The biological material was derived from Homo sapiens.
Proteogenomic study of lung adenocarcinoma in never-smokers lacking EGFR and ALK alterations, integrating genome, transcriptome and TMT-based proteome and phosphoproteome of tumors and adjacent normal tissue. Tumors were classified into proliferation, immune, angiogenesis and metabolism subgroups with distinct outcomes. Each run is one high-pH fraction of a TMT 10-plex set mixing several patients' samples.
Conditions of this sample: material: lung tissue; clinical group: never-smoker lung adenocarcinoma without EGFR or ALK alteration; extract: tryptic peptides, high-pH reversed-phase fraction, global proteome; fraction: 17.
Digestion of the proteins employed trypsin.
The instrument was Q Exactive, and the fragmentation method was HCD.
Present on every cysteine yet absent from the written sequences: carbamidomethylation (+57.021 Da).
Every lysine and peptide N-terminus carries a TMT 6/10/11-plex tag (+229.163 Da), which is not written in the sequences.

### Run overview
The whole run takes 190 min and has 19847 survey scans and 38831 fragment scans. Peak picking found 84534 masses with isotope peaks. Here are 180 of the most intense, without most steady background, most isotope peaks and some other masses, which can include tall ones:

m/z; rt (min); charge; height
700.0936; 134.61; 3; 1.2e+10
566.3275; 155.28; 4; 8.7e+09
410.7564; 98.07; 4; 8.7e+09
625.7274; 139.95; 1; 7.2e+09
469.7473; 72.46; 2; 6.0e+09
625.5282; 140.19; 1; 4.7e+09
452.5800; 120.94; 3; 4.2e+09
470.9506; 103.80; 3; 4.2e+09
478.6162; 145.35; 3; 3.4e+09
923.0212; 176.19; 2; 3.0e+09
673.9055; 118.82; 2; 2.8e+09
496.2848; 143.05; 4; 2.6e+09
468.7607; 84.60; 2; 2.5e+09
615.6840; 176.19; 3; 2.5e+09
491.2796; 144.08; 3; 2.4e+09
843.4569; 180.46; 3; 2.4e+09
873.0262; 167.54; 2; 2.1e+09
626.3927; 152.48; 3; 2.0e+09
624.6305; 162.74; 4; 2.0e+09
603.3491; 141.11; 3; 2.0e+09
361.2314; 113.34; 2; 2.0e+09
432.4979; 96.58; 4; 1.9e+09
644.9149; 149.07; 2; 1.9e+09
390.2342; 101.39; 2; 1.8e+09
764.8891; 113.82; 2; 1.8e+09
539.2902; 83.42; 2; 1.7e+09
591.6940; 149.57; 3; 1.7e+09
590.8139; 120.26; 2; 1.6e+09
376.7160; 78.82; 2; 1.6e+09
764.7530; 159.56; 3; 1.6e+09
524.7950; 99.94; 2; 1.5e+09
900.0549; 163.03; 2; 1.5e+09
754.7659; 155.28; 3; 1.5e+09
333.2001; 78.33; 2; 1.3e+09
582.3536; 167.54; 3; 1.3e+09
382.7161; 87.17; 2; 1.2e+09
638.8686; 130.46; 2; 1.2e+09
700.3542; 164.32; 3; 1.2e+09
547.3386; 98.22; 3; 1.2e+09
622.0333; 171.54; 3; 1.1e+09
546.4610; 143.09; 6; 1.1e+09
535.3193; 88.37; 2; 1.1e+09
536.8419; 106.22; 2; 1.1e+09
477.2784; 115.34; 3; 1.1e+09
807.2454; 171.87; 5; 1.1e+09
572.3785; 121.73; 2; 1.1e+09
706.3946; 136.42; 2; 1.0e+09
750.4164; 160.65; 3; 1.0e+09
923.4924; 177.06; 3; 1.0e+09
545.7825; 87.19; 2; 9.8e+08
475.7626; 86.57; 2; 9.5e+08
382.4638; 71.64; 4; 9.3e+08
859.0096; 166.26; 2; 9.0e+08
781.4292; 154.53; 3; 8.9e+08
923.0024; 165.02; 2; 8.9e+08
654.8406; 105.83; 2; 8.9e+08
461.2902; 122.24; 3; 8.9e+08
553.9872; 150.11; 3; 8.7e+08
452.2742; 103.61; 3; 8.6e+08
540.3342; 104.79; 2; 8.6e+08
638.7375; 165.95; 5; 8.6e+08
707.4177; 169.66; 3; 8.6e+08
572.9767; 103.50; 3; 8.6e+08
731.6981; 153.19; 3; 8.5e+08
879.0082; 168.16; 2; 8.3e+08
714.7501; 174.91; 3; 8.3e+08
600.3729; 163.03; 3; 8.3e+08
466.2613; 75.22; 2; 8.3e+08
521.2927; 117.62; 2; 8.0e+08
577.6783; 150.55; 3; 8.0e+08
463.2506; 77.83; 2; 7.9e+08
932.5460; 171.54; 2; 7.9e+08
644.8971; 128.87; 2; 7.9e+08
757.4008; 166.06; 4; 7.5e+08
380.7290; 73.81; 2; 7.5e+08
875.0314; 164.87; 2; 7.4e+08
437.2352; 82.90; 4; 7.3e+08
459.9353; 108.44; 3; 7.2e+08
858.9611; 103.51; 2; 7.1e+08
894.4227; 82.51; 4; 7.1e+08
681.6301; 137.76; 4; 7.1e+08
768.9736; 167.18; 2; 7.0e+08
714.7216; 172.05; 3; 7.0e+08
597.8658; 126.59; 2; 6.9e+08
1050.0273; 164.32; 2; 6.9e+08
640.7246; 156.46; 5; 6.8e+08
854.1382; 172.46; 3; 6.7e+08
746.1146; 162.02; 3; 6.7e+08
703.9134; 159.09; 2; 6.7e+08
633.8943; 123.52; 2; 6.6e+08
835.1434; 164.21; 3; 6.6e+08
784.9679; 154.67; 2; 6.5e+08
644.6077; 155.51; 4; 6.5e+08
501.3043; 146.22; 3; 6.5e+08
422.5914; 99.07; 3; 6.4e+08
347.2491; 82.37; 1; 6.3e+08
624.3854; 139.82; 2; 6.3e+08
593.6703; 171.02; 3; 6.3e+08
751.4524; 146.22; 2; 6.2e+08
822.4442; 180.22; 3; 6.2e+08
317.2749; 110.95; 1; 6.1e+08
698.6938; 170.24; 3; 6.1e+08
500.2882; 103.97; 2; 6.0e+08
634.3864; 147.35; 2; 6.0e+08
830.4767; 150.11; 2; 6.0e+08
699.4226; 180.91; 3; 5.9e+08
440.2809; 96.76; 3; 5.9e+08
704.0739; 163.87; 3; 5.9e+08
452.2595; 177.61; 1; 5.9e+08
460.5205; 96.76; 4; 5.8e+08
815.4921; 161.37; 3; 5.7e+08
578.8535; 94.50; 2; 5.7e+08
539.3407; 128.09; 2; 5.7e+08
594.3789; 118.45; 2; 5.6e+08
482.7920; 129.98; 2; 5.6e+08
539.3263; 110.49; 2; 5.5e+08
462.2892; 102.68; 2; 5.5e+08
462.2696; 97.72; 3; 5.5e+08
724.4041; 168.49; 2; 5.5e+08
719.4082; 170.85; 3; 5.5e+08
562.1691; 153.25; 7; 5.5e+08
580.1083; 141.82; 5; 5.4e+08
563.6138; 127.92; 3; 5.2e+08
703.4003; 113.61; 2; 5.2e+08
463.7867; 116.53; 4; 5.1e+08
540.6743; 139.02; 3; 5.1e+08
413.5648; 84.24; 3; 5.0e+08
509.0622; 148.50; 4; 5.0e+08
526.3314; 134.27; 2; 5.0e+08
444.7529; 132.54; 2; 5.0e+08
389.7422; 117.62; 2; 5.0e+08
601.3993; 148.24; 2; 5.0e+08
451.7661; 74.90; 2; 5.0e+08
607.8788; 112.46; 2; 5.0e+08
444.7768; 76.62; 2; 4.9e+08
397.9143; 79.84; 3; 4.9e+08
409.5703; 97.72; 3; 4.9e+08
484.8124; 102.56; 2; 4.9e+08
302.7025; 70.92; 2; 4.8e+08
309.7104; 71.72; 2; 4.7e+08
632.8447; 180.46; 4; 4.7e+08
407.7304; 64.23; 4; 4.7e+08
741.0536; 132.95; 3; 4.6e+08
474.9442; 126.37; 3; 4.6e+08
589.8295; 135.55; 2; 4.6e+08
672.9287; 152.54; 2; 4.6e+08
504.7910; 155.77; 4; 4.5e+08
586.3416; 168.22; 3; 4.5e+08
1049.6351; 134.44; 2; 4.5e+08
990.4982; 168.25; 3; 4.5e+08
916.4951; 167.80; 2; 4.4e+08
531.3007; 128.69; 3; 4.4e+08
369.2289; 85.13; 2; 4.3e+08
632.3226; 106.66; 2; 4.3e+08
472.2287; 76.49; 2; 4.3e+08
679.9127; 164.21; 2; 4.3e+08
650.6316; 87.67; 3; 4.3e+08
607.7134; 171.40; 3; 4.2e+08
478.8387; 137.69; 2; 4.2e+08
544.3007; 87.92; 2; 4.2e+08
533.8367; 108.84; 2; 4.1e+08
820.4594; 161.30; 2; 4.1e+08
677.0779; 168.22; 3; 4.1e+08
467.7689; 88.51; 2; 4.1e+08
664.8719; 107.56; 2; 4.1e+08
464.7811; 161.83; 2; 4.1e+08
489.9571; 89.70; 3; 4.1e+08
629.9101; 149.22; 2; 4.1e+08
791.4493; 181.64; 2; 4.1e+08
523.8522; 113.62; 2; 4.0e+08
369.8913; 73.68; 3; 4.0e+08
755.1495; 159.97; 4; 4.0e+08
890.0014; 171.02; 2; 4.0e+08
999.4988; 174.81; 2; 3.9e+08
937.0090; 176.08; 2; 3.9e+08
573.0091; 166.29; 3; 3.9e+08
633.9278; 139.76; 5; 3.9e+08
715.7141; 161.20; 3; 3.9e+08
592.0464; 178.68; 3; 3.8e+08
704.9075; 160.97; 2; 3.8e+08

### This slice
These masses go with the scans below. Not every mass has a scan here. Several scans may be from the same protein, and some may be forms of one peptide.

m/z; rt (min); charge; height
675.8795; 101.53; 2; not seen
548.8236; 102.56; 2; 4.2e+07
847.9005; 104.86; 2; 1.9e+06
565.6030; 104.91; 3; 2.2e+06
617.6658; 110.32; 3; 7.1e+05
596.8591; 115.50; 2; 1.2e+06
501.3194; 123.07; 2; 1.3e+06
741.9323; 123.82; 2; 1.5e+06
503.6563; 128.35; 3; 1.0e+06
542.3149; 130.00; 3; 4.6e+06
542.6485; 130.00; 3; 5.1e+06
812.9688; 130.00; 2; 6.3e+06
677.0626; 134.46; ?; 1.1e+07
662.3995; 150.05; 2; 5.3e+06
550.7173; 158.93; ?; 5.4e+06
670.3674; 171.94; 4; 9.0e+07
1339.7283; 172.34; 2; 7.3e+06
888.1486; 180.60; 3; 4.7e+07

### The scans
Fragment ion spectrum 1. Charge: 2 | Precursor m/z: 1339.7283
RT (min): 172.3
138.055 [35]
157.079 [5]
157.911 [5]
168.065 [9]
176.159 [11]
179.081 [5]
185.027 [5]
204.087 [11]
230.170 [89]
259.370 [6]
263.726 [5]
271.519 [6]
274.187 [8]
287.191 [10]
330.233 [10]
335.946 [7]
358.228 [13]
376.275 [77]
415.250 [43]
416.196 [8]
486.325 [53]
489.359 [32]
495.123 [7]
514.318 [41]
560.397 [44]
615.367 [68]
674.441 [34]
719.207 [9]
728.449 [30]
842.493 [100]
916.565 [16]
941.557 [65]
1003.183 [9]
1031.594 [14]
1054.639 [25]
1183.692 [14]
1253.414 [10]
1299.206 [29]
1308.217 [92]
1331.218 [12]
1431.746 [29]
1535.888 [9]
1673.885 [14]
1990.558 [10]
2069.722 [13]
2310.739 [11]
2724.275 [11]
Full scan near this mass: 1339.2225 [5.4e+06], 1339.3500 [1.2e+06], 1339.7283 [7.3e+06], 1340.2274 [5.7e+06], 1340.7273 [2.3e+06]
Best candidate: GAGVTLNVLEM(+15.99)TSEDLENALK
Estimated confidence: good, 90%
Assignments:
ion	m/z
tag ion	230.170
b(1)+	287.191
a(2)+	330.233
b(2)+	358.228
y(1)+	376.275
b(3)+	415.250
a(4)+	486.325
y(2)+	489.359
b(4)+	514.318
y(3)+	560.397
b(5)+	615.367
y(4)+	674.441
b(6)+	728.449
b(7)+	842.493
y(6)+	916.565
b(8)+	941.557
y(7)+	1031.594
b(9)+	1054.639
b(10)+	1183.692
y(11)-CH4SO+	1431.746
y(13)-CH4SO+	1673.885

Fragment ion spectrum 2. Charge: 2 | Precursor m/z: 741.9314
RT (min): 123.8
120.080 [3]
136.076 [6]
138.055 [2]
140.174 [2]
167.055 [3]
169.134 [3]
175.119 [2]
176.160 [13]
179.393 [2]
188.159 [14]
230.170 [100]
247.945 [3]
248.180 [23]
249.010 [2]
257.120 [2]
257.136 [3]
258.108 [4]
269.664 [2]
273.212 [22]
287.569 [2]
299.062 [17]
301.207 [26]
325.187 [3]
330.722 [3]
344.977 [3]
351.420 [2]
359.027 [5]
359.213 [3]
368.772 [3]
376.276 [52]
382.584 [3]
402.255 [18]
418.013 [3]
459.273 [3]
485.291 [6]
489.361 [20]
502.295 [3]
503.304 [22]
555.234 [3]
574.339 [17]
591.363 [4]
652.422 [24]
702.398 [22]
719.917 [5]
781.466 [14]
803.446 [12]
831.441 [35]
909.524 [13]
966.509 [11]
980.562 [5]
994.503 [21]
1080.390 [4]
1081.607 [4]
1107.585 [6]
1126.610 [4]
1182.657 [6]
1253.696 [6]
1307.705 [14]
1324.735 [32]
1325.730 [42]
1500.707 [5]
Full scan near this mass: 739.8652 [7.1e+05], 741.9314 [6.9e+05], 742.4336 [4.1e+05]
Best candidate: ATTAQEYLK
Estimated confidence: firm, 99%
Assignments:
ion	m/z
Imm-Y	136.076
tag ion	230.170
internal QE	258.108
a(1)+	273.212
b(1)+	301.207
y(1)+	376.276
b(2)+	402.255
b(3)-H2O+	485.291
y(2)+	489.361
b(3)+	503.304
b(4)+	574.339
y(3)+	652.422
b(5)+	702.398
y(4)+	781.466
a(6)+	803.446
b(6)+	831.441
y(5)+	909.524
a(7)+	966.509
y(6)+	980.562
b(7)+	994.503
y(7)+	1081.607
b(8)+	1107.585
y(8)+	1182.657

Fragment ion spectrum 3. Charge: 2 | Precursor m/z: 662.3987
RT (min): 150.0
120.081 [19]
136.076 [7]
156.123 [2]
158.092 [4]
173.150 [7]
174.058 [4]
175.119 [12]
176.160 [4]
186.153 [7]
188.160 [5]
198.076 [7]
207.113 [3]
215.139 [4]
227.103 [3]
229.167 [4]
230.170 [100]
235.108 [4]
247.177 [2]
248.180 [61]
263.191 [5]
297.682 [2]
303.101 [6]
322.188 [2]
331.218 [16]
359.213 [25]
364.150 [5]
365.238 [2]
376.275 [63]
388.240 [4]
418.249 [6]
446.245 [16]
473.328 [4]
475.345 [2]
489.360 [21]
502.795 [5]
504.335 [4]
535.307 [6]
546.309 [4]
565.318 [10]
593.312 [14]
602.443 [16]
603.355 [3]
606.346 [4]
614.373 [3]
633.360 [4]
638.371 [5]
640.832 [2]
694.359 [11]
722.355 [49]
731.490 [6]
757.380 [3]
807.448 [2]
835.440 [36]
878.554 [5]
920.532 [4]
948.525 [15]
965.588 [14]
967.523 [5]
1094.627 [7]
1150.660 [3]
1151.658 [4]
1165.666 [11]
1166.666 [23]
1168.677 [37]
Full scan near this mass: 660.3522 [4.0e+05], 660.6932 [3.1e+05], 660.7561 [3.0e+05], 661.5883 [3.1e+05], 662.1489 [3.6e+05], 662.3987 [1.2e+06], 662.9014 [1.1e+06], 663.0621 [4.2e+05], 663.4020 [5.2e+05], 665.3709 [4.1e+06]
Best candidate: ESFELIK
Estimated confidence: firm, 99%
Assignments:
ion	m/z
Imm-F	120.081
internal SF-CO	207.113
tag ion	230.170
internal SF	235.108
a(1)+	331.218
b(1)+	359.213
internal SFE	364.150
y(1)+	376.275
a(2)+	418.249
b(2)+	446.245
y(2)+	489.360
a(3)+	565.318
b(3)+	593.312
y(3)+	602.443
a(4)+	694.359
b(4)+	722.355
y(4)+	731.490
a(5)+	807.448
b(5)+	835.440
y(5)+	878.554
a(6)+	920.532
b(6)+	948.525
y(6)+	965.588

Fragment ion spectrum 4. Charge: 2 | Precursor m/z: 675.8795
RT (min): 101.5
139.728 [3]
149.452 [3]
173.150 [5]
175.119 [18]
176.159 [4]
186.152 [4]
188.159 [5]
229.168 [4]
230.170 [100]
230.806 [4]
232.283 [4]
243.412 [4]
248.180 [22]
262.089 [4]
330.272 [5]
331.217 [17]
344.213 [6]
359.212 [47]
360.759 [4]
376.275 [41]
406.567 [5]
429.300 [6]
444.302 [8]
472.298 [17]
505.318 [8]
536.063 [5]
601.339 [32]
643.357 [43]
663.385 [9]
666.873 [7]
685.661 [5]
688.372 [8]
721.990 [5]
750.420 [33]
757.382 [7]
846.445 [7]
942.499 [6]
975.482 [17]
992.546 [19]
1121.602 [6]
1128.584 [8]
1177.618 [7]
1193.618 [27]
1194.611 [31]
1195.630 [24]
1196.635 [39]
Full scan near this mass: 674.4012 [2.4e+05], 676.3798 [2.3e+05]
Best candidate: ELESSAEK
Estimated confidence: firm, 98%
Assignments:
ion	m/z
tag ion	230.170
a(1)+	331.217
b(1)+	359.212
y(1)+	376.275
a(2)+	444.302
b(2)+	472.298
y(2)+	505.318
b(3)+	601.339
y(4)+	663.385
p-H2O++	666.873
b(4)+	688.372
y(5)+	750.420
b(6)+	846.445
b(7)+	975.482
y(7)+	992.546

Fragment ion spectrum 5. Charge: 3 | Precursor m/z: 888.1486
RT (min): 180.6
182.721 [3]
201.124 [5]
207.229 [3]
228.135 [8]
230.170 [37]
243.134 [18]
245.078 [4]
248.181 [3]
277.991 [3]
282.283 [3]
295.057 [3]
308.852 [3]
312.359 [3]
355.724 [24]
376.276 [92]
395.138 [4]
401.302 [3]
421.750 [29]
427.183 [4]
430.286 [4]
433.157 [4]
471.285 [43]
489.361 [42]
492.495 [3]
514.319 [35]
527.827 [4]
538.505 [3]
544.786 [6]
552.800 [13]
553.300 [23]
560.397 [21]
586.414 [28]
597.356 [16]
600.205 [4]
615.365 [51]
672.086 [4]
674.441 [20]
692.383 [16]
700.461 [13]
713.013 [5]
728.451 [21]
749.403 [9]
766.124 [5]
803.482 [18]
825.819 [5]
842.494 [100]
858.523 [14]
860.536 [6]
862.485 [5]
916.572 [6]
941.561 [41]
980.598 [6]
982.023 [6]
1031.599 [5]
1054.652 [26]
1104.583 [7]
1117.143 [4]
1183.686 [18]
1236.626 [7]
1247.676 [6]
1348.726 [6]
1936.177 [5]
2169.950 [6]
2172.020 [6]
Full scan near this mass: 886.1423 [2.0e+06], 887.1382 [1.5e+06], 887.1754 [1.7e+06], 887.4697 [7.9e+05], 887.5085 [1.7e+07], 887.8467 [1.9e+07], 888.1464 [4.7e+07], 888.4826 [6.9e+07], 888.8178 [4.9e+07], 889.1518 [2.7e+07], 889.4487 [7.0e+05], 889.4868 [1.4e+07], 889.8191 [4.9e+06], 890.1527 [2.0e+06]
Relative to scan 1, the neutral mass is about 16.02 Da lighter. Shared peaks include scan 1's b(9)+, b(10)+, y(1)+, y(2)+, y(3)+, y(4)+, y(6)+ and y(7)+.
Best candidate: GAGVTLNVLEMTSEDLENALK
Estimated confidence: firm, 99%
Assignments:
ion	m/z
internal VT	201.124
internal LN	228.135
tag ion	230.170
internal LE	243.134
internal ED	245.078
y(1)+	376.276
internal TSED	433.157
y(2)+	489.361
b(4)+	514.319
y(3)+	560.397
b(5)-H2O+	597.356
b(5)+	615.365
y(4)+	674.441
a(6)+	700.461
b(6)+	728.451
y(5)+	803.482
b(7)+	842.494
y(6)+	916.572
b(8)+	941.561
y(7)+	1031.599
b(9)+	1054.652
b(10)+	1183.686
y(9)+	1247.676
y(10)+	1348.726

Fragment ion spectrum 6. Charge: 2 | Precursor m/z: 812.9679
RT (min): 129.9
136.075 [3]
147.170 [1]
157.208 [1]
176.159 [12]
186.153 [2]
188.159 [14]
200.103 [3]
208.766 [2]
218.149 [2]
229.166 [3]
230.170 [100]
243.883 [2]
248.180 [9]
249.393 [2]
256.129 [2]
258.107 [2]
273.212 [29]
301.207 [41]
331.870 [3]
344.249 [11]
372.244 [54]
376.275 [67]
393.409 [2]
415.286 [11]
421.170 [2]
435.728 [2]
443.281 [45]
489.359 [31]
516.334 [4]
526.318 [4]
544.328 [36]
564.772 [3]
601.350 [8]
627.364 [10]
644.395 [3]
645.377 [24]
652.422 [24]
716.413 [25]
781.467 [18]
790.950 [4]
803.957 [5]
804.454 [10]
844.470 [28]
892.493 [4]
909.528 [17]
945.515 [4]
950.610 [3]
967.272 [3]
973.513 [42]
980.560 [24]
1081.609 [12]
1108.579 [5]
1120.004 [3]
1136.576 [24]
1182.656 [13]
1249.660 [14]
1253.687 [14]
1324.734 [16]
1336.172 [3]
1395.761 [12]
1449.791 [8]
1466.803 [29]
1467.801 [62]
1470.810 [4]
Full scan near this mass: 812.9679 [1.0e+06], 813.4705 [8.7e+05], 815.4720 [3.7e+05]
Relative to scan 2, this peptide measures about 142.07 Da heavier. Shared peaks include scan 2's y(1)+, y(2)+, y(3)+, y(4)+, y(5)+, y(6)+, y(7)+ and y(8)+. Moved by the same mass: scan 2's b(2)+ to 544.328 (b(4)+ here), b(3)+ to 645.377 (b(5)+ here), b(4)+ to 716.413 (b(6)+ here), b(5)+ to 844.470 (b(7)+ here), b(6)+ to 973.513 (b(8)+ here).
Best candidate: AAATTAQEYLK
Estimated confidence: firm, 99%
Assignments:
ion	m/z
Imm-Y	136.075
internal AQ	200.103
tag ion	230.170
internal QE	258.107
a(1)+	273.212
b(1)+	301.207
a(2)+	344.249
b(2)+	372.244
y(1)+	376.275
a(3)+	415.286
internal QEY	421.170
b(3)+	443.281
y(2)+	489.359
a(4)+	516.334
b(4)-H2O+	526.318
b(4)+	544.328
b(5)-H2O+	627.364
b(5)+	645.377
y(3)+	652.422
b(6)+	716.413
y(4)+	781.467
p-H2O++	803.957
p-NH3++	804.454
b(7)+	844.470
y(5)-NH3+	892.493
y(5)+	909.528
a(8)+	945.515
b(8)+	973.513
y(6)+	980.560
y(7)+	1081.609
a(9)+	1108.579
b(9)+	1136.576
y(8)+	1182.656
b(10)+	1249.660
y(9)+	1253.687
y(10)+	1324.734

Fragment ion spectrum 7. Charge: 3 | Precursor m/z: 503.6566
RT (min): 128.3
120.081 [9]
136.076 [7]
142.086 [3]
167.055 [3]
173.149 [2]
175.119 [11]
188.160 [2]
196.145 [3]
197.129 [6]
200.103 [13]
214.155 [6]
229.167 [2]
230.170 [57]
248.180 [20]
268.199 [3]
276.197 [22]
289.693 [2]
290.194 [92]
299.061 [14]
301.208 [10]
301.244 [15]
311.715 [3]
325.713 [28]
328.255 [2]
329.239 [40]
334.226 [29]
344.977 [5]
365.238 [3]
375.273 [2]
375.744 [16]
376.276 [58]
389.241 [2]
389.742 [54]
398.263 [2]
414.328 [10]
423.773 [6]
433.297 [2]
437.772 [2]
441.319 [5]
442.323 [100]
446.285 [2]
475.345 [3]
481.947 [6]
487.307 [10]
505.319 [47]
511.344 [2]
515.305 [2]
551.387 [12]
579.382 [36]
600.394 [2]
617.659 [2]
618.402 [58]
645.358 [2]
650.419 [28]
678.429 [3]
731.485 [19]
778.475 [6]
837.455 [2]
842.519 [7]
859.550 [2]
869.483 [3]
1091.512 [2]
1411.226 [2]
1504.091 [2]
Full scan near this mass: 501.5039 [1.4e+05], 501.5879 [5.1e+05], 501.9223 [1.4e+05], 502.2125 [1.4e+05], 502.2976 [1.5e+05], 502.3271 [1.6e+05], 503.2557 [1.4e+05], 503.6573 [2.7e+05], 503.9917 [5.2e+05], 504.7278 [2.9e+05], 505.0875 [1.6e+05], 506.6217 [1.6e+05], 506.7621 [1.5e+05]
Best candidate: VLHAQILEK
Estimated confidence: firm, 99%
Assignments:
ion	m/z
internal AQ	200.103
tag ion	230.170
b(3)++	290.194
a(1)+	301.244
b(4)++	325.713
b(1)+	329.239
y(1)+	376.276
b(5)++	389.742
a(2)+	414.328
b(6)-NH3++	437.772
b(2)+	442.323
b(6)++	446.285
y(2)-H2O+	487.307
y(2)+	505.319
a(3)+	551.387
b(3)+	579.382
y(3)-H2O+	600.394
y(3)+	618.402
b(4)+	650.419
y(4)+	731.485
b(5)+	778.475
y(5)-NH3+	842.519
y(5)+	859.550

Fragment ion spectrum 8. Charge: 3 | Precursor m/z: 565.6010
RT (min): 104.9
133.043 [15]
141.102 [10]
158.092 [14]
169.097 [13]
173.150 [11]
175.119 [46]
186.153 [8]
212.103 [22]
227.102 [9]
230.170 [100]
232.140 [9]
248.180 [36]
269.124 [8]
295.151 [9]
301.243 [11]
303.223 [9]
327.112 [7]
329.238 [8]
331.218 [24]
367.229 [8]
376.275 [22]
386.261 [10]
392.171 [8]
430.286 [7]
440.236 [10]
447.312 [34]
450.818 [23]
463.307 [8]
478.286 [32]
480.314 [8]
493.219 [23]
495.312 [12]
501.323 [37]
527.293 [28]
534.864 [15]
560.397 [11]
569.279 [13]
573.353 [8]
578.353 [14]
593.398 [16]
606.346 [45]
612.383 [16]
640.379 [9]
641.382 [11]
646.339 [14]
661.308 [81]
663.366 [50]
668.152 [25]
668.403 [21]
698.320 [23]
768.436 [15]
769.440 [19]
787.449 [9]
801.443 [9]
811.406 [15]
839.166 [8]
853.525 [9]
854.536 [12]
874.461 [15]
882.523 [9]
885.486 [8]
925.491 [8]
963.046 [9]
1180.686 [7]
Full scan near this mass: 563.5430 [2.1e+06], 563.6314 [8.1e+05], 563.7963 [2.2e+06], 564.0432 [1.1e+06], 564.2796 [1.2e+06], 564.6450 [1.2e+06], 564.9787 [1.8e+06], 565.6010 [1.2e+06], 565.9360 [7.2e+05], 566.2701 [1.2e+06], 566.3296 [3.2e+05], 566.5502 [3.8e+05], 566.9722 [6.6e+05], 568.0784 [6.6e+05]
Best candidate: TFQGPNCPATCGR
Estimated confidence: firm, 99%
Assignments:
ion	m/z
Imm-C(cam)	133.043
y(1)-NH3+	158.092
y(1)+	175.119
tag ion	230.170
y(2)+	232.140
internal GPN	269.124
a(1)+	303.223
b(1)+	331.218
y(3)+	392.171
b(2)+	478.286
y(4)+	493.219
a(3)+	578.353
b(3)+	606.346
b(4)-NH3+	646.339
y(6)+	661.308
b(4)+	663.366
b(6)+	874.461

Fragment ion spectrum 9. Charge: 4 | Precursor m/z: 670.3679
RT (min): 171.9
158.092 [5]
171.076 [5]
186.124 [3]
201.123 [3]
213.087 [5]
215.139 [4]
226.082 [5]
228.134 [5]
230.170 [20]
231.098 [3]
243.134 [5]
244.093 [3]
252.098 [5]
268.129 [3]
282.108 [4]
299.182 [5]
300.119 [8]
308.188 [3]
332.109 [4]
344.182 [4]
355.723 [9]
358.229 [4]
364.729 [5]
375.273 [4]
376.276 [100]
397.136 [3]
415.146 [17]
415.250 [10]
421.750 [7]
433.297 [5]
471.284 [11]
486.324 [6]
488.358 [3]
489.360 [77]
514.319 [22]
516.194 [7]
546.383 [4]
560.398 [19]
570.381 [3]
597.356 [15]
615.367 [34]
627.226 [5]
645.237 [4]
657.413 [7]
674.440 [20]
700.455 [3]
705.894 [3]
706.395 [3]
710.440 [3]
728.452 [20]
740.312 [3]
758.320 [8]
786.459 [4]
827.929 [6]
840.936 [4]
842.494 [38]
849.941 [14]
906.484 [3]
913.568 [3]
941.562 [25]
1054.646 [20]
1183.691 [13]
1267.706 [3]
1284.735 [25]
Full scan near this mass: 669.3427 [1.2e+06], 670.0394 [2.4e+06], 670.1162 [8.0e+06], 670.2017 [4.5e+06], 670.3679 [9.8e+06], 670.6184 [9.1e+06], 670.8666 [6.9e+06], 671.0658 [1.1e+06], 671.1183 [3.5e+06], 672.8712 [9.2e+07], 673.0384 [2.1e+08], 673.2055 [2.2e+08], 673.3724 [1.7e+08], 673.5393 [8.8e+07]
Same neutral mass as scan 1, at another charge and at about the same time. The peaks in common include scan 1's b(7)+, b(8)+, b(9)+, b(10)+, y(1)+, y(2)+, y(3)+ and y(4)+.
Best candidate: GAGVTLNVLEM(+15.99)TSEDLENALK
Estimated confidence: good, 90%
Assignments:
ion	m/z
internal VT	201.123
internal TL	215.139
internal EN-H2O	226.082
internal LN	228.134
tag ion	230.170
internal LE	243.134
internal EN	244.093
internal SED	332.109
b(2)+	358.229
y(1)+	376.276
b(3)+	415.250
a(4)+	486.324
y(2)+	489.360
b(4)+	514.319
y(3)+	560.398
b(5)-H2O+	597.356
b(5)+	615.367
y(4)-NH3+	657.413
y(4)+	674.440
a(6)+	700.455
b(6)-H2O+	710.440
b(6)+	728.452
y(5)-NH3+	786.459
b(7)+	842.494
a(8)+	913.568
b(8)+	941.562
b(9)+	1054.646
b(10)+	1183.691

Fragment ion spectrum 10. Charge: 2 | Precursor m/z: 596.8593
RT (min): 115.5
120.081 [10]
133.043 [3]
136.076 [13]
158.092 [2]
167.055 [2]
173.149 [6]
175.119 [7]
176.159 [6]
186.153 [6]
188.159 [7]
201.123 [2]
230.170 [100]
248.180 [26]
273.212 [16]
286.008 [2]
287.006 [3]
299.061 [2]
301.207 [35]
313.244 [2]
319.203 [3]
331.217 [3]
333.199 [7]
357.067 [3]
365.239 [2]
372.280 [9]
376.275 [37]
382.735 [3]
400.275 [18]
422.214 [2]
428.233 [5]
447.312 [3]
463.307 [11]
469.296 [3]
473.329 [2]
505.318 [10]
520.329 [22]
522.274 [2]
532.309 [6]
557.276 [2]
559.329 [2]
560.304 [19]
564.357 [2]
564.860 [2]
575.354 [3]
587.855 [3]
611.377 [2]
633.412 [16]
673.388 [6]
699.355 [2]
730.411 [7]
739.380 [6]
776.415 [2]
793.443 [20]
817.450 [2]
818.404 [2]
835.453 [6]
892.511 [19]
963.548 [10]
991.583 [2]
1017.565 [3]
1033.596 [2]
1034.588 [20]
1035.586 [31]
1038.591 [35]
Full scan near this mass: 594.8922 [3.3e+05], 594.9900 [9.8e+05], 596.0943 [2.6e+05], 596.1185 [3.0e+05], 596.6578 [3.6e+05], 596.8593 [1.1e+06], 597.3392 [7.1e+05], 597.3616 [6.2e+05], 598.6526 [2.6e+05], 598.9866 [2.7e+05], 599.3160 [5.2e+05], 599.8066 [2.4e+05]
Best candidate: AVCLGSK
Estimated confidence: firm, 99%
Assignments:
ion	m/z
Imm-C(cam)	133.043
tag ion	230.170
a(1)+	273.212
b(1)+	301.207
a(2)+	372.280
y(1)+	376.275
b(2)+	400.275
y(2)+	463.307
y(3)+	520.329
a(3)+	532.309
b(3)+	560.304
p-H2O++	587.855
y(4)+	633.412
b(4)+	673.388
b(5)+	730.411
y(5)-NH3+	776.415
y(5)+	793.443
b(6)+	817.450
y(6)+	892.511

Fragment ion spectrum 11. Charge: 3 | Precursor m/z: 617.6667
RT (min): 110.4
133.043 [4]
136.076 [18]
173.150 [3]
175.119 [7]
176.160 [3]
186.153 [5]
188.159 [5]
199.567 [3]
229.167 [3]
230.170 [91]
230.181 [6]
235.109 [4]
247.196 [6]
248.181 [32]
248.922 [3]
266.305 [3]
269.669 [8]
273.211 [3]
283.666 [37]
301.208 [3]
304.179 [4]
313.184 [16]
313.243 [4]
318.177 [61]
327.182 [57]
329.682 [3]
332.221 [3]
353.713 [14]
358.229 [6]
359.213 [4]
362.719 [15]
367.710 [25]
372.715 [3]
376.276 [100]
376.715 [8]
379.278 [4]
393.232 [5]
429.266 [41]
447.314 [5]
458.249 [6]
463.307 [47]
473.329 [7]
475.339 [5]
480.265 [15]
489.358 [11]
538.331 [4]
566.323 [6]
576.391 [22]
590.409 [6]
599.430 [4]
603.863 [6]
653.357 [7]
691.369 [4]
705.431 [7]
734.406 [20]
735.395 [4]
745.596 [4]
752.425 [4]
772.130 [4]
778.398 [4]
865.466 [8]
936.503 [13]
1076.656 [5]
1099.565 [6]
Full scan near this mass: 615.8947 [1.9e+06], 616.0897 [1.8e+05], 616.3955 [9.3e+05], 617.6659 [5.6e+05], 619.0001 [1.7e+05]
Best candidate: AGAHSVYACELSK
Estimated confidence: firm, 99%
Assignments:
ion	m/z
Imm-C(cam)	133.043
Imm-Y	136.076
tag ion	230.170
internal YA	235.109
a(1)+	273.211
b(4)++	283.666
b(1)+	301.208
b(5)-H2O++	318.177
b(5)++	327.182
b(2)+	358.229
b(6)-H2O++	367.710
y(1)+	376.276
b(6)++	376.715
b(3)+	429.266
b(7)++	458.249
y(2)+	463.307
a(4)+	538.331
b(4)+	566.323
y(3)+	576.391
b(5)+	653.357
y(4)+	705.431
b(6)+	752.425
y(5)+	865.466
y(6)+	936.503
y(7)+	1099.565

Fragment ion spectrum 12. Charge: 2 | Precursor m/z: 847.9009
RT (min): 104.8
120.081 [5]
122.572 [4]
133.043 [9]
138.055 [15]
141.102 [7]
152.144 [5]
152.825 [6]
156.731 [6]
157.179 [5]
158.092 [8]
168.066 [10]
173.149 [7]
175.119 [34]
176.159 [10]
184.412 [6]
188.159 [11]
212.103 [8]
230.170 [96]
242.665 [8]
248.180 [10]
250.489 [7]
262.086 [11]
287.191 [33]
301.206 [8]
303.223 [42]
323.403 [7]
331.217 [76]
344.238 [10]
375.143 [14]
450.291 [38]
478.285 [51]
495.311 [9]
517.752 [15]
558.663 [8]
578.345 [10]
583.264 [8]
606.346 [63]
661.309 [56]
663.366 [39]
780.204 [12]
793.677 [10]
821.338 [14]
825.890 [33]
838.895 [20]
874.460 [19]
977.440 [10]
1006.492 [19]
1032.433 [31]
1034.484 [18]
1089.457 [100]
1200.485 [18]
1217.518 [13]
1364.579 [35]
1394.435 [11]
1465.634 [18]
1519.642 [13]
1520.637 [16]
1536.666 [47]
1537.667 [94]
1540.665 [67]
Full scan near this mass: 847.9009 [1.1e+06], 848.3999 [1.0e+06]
The same neutral mass as scan 8, at another charge and at about the same time. Recurring here: scan 8's b(1)+, b(2)+, b(3)+, b(4)+, b(6)+, y(1)+ and y(6)+.
Best candidate: TFQGPNCPATCGR
Estimated confidence: firm, 99%
Assignments:
ion	m/z
Imm-F	120.081
Imm-C(cam)	133.043
y(1)-NH3+	158.092
y(1)+	175.119
internal PN	212.103
tag ion	230.170
internal TC	262.086
a(1)+	303.223
b(1)+	331.217
y(3)-NH3+	375.143
a(2)+	450.291
b(2)+	478.285
a(3)+	578.345
b(3)+	606.346
y(6)+	661.309
b(4)+	663.366
y(7)+	821.338
p-H2O++	838.895
b(6)+	874.460
a(7)+	1006.492
y(9)+	1032.433
b(7)+	1034.484
y(10)+	1089.457
y(11)-NH3+	1200.485
y(11)+	1217.518
y(12)+	1364.579

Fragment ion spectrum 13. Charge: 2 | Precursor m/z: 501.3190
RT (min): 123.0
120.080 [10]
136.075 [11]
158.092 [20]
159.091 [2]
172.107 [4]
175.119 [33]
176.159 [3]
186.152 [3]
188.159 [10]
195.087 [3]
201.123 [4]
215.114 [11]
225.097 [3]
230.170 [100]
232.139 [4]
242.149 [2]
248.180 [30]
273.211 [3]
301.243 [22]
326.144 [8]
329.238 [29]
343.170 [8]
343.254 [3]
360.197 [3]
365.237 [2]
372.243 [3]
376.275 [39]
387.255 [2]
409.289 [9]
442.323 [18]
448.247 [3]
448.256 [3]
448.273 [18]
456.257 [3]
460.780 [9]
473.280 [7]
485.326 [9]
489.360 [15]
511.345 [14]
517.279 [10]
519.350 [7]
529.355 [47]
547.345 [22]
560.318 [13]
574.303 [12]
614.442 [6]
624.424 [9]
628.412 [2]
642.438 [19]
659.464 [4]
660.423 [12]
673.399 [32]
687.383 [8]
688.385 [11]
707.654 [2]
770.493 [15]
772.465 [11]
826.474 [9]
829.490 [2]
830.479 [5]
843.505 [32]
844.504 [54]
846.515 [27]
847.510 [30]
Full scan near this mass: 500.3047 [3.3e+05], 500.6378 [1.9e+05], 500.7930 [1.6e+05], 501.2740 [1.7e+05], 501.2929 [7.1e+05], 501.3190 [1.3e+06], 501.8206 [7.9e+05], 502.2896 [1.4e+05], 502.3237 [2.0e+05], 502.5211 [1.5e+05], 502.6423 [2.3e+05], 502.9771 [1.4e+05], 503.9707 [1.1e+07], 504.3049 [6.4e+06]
Best candidate: VLSLQGR
Estimated confidence: good, 90%
Assignments:
ion	m/z
y(1)-NH3+	158.092
y(1)+	175.119
y(2)-NH3+	215.114
tag ion	230.170
y(2)+	232.139
a(1)+	301.243
b(1)+	329.238
y(3)-NH3+	343.170
y(3)+	360.197
b(2)+	442.323
y(4)-NH3+	456.257
y(4)+	473.280
b(3)-H2O+	511.345
b(3)+	529.355
y(5)+	560.318
a(4)+	614.442
b(4)-H2O+	624.424
b(4)+	642.438
y(6)+	673.399
b(5)+	770.493

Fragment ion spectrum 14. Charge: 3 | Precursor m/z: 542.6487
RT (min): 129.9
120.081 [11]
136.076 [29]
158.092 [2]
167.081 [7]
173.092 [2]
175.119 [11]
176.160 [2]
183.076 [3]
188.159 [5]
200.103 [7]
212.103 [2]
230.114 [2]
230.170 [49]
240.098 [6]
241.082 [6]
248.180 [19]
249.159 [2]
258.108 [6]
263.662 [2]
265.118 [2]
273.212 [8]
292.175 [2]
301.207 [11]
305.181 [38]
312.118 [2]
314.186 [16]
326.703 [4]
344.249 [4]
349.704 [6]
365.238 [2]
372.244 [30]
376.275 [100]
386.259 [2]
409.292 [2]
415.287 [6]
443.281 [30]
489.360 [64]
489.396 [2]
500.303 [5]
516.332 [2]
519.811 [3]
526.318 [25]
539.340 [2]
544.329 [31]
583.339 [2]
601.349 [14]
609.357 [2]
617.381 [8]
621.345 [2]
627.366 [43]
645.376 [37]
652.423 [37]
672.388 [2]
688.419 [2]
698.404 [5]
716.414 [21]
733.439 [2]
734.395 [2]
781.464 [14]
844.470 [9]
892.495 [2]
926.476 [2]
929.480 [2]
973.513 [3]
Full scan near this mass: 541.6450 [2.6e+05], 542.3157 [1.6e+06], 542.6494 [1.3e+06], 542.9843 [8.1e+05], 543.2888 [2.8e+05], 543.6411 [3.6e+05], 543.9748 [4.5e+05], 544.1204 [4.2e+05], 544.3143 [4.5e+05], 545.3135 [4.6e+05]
Best candidate: AAATTAQEYLK at M+1
Estimated confidence: firm, 99%
Assignments:
ion	m/z
Imm-Y	136.076
internal AT	173.092
internal AQ	200.103
internal QE-CO	230.114
tag ion	230.170
internal QE-H2O	240.098
internal QE	258.108
a(1)+	273.212
b(1)+	301.207
a(2)+	344.249
b(2)+	372.244
y(1)+	376.275
a(3)+	415.287
b(3)+	443.281
y(2)+	489.360
a(4)+	516.332
b(4)-H2O+	526.318
b(4)+	544.329
a(5)+	617.381
b(5)-H2O+	627.366
b(5)+	645.376
y(3)+	652.423
a(6)+	688.419
b(6)-H2O+	698.404
b(6)+	716.414
y(4)+	781.464
b(7)+	844.470
y(5)-NH3+	892.495
b(8)+	973.513

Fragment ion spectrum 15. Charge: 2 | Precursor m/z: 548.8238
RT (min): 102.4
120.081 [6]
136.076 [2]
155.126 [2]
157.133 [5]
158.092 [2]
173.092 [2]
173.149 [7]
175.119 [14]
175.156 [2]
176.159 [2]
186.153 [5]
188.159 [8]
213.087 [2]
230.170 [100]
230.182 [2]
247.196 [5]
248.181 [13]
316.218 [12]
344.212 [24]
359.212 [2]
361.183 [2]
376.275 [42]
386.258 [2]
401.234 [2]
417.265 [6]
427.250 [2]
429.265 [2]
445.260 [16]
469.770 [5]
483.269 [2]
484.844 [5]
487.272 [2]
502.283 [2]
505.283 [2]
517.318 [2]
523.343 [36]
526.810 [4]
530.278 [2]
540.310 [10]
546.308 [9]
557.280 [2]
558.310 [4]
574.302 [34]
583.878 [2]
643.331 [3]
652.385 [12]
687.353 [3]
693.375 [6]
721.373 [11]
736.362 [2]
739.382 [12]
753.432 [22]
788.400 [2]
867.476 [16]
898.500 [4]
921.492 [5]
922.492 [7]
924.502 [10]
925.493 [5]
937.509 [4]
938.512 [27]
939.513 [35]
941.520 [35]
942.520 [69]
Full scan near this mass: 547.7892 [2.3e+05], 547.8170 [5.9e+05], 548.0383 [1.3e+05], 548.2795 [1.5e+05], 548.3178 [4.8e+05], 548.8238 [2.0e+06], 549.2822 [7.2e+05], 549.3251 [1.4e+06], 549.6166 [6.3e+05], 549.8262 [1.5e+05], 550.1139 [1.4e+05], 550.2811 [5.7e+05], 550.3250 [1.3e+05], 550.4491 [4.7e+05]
Best candidate: unidentified

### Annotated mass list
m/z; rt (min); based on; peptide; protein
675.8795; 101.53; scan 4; ELESSAEK; AMOTL2
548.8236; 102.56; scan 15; unknown; -
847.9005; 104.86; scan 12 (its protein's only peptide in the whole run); TFQGPNCPATCGR; AAMP (rests on one peptide)
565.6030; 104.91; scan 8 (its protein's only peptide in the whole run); TFQGPNCPATCGR; AAMP (rests on one peptide)
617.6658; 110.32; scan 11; AGAHSVYACELSK; PRMT9
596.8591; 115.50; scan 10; AVCLGSK; PRMT9
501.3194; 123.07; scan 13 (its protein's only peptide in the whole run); VLSLQGR; MINDY1 (rests on one peptide)
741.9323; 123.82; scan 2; ATTAQEYLK; VIL1
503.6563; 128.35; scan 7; VLHAQILEK; AMOTL2
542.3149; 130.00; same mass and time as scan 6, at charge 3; AAATTAQEYLK; VIL1
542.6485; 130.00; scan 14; AAATTAQEYLK at M+1; VIL1
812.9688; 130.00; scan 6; AAATTAQEYLK; VIL1
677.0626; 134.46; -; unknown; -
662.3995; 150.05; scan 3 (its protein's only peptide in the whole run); ESFELIK; SCN7A (rests on one peptide)
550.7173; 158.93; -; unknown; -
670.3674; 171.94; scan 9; GAGVTLNVLEM(+15.99)TSEDLENALK; UGT1A6 (or a close relative)
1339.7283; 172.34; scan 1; GAGVTLNVLEM(+15.99)TSEDLENALK; UGT1A6 (or a close relative)
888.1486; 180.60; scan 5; GAGVTLNVLEMTSEDLENALK; UGT1A6 (or a close relative)

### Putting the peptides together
- Scans 2, 6 and 14: 2 peptides of Villin-1 (VIL1, P09327). These scans cover residues 673-683 of its 827 residues.
- Scans 4 and 7: 2 peptides of Angiomotin-like protein 2 (AMOTL2, Q9Y2J4). These scans cover residues 334-341 and 631-639 of its 779 residues.
- Scans 10 and 11: 2 peptides of Protein arginine N-methyltransferase 9 (PRMT9, Q6P2P2). These scans cover residues 173-179 and 198-210 of its 845 residues.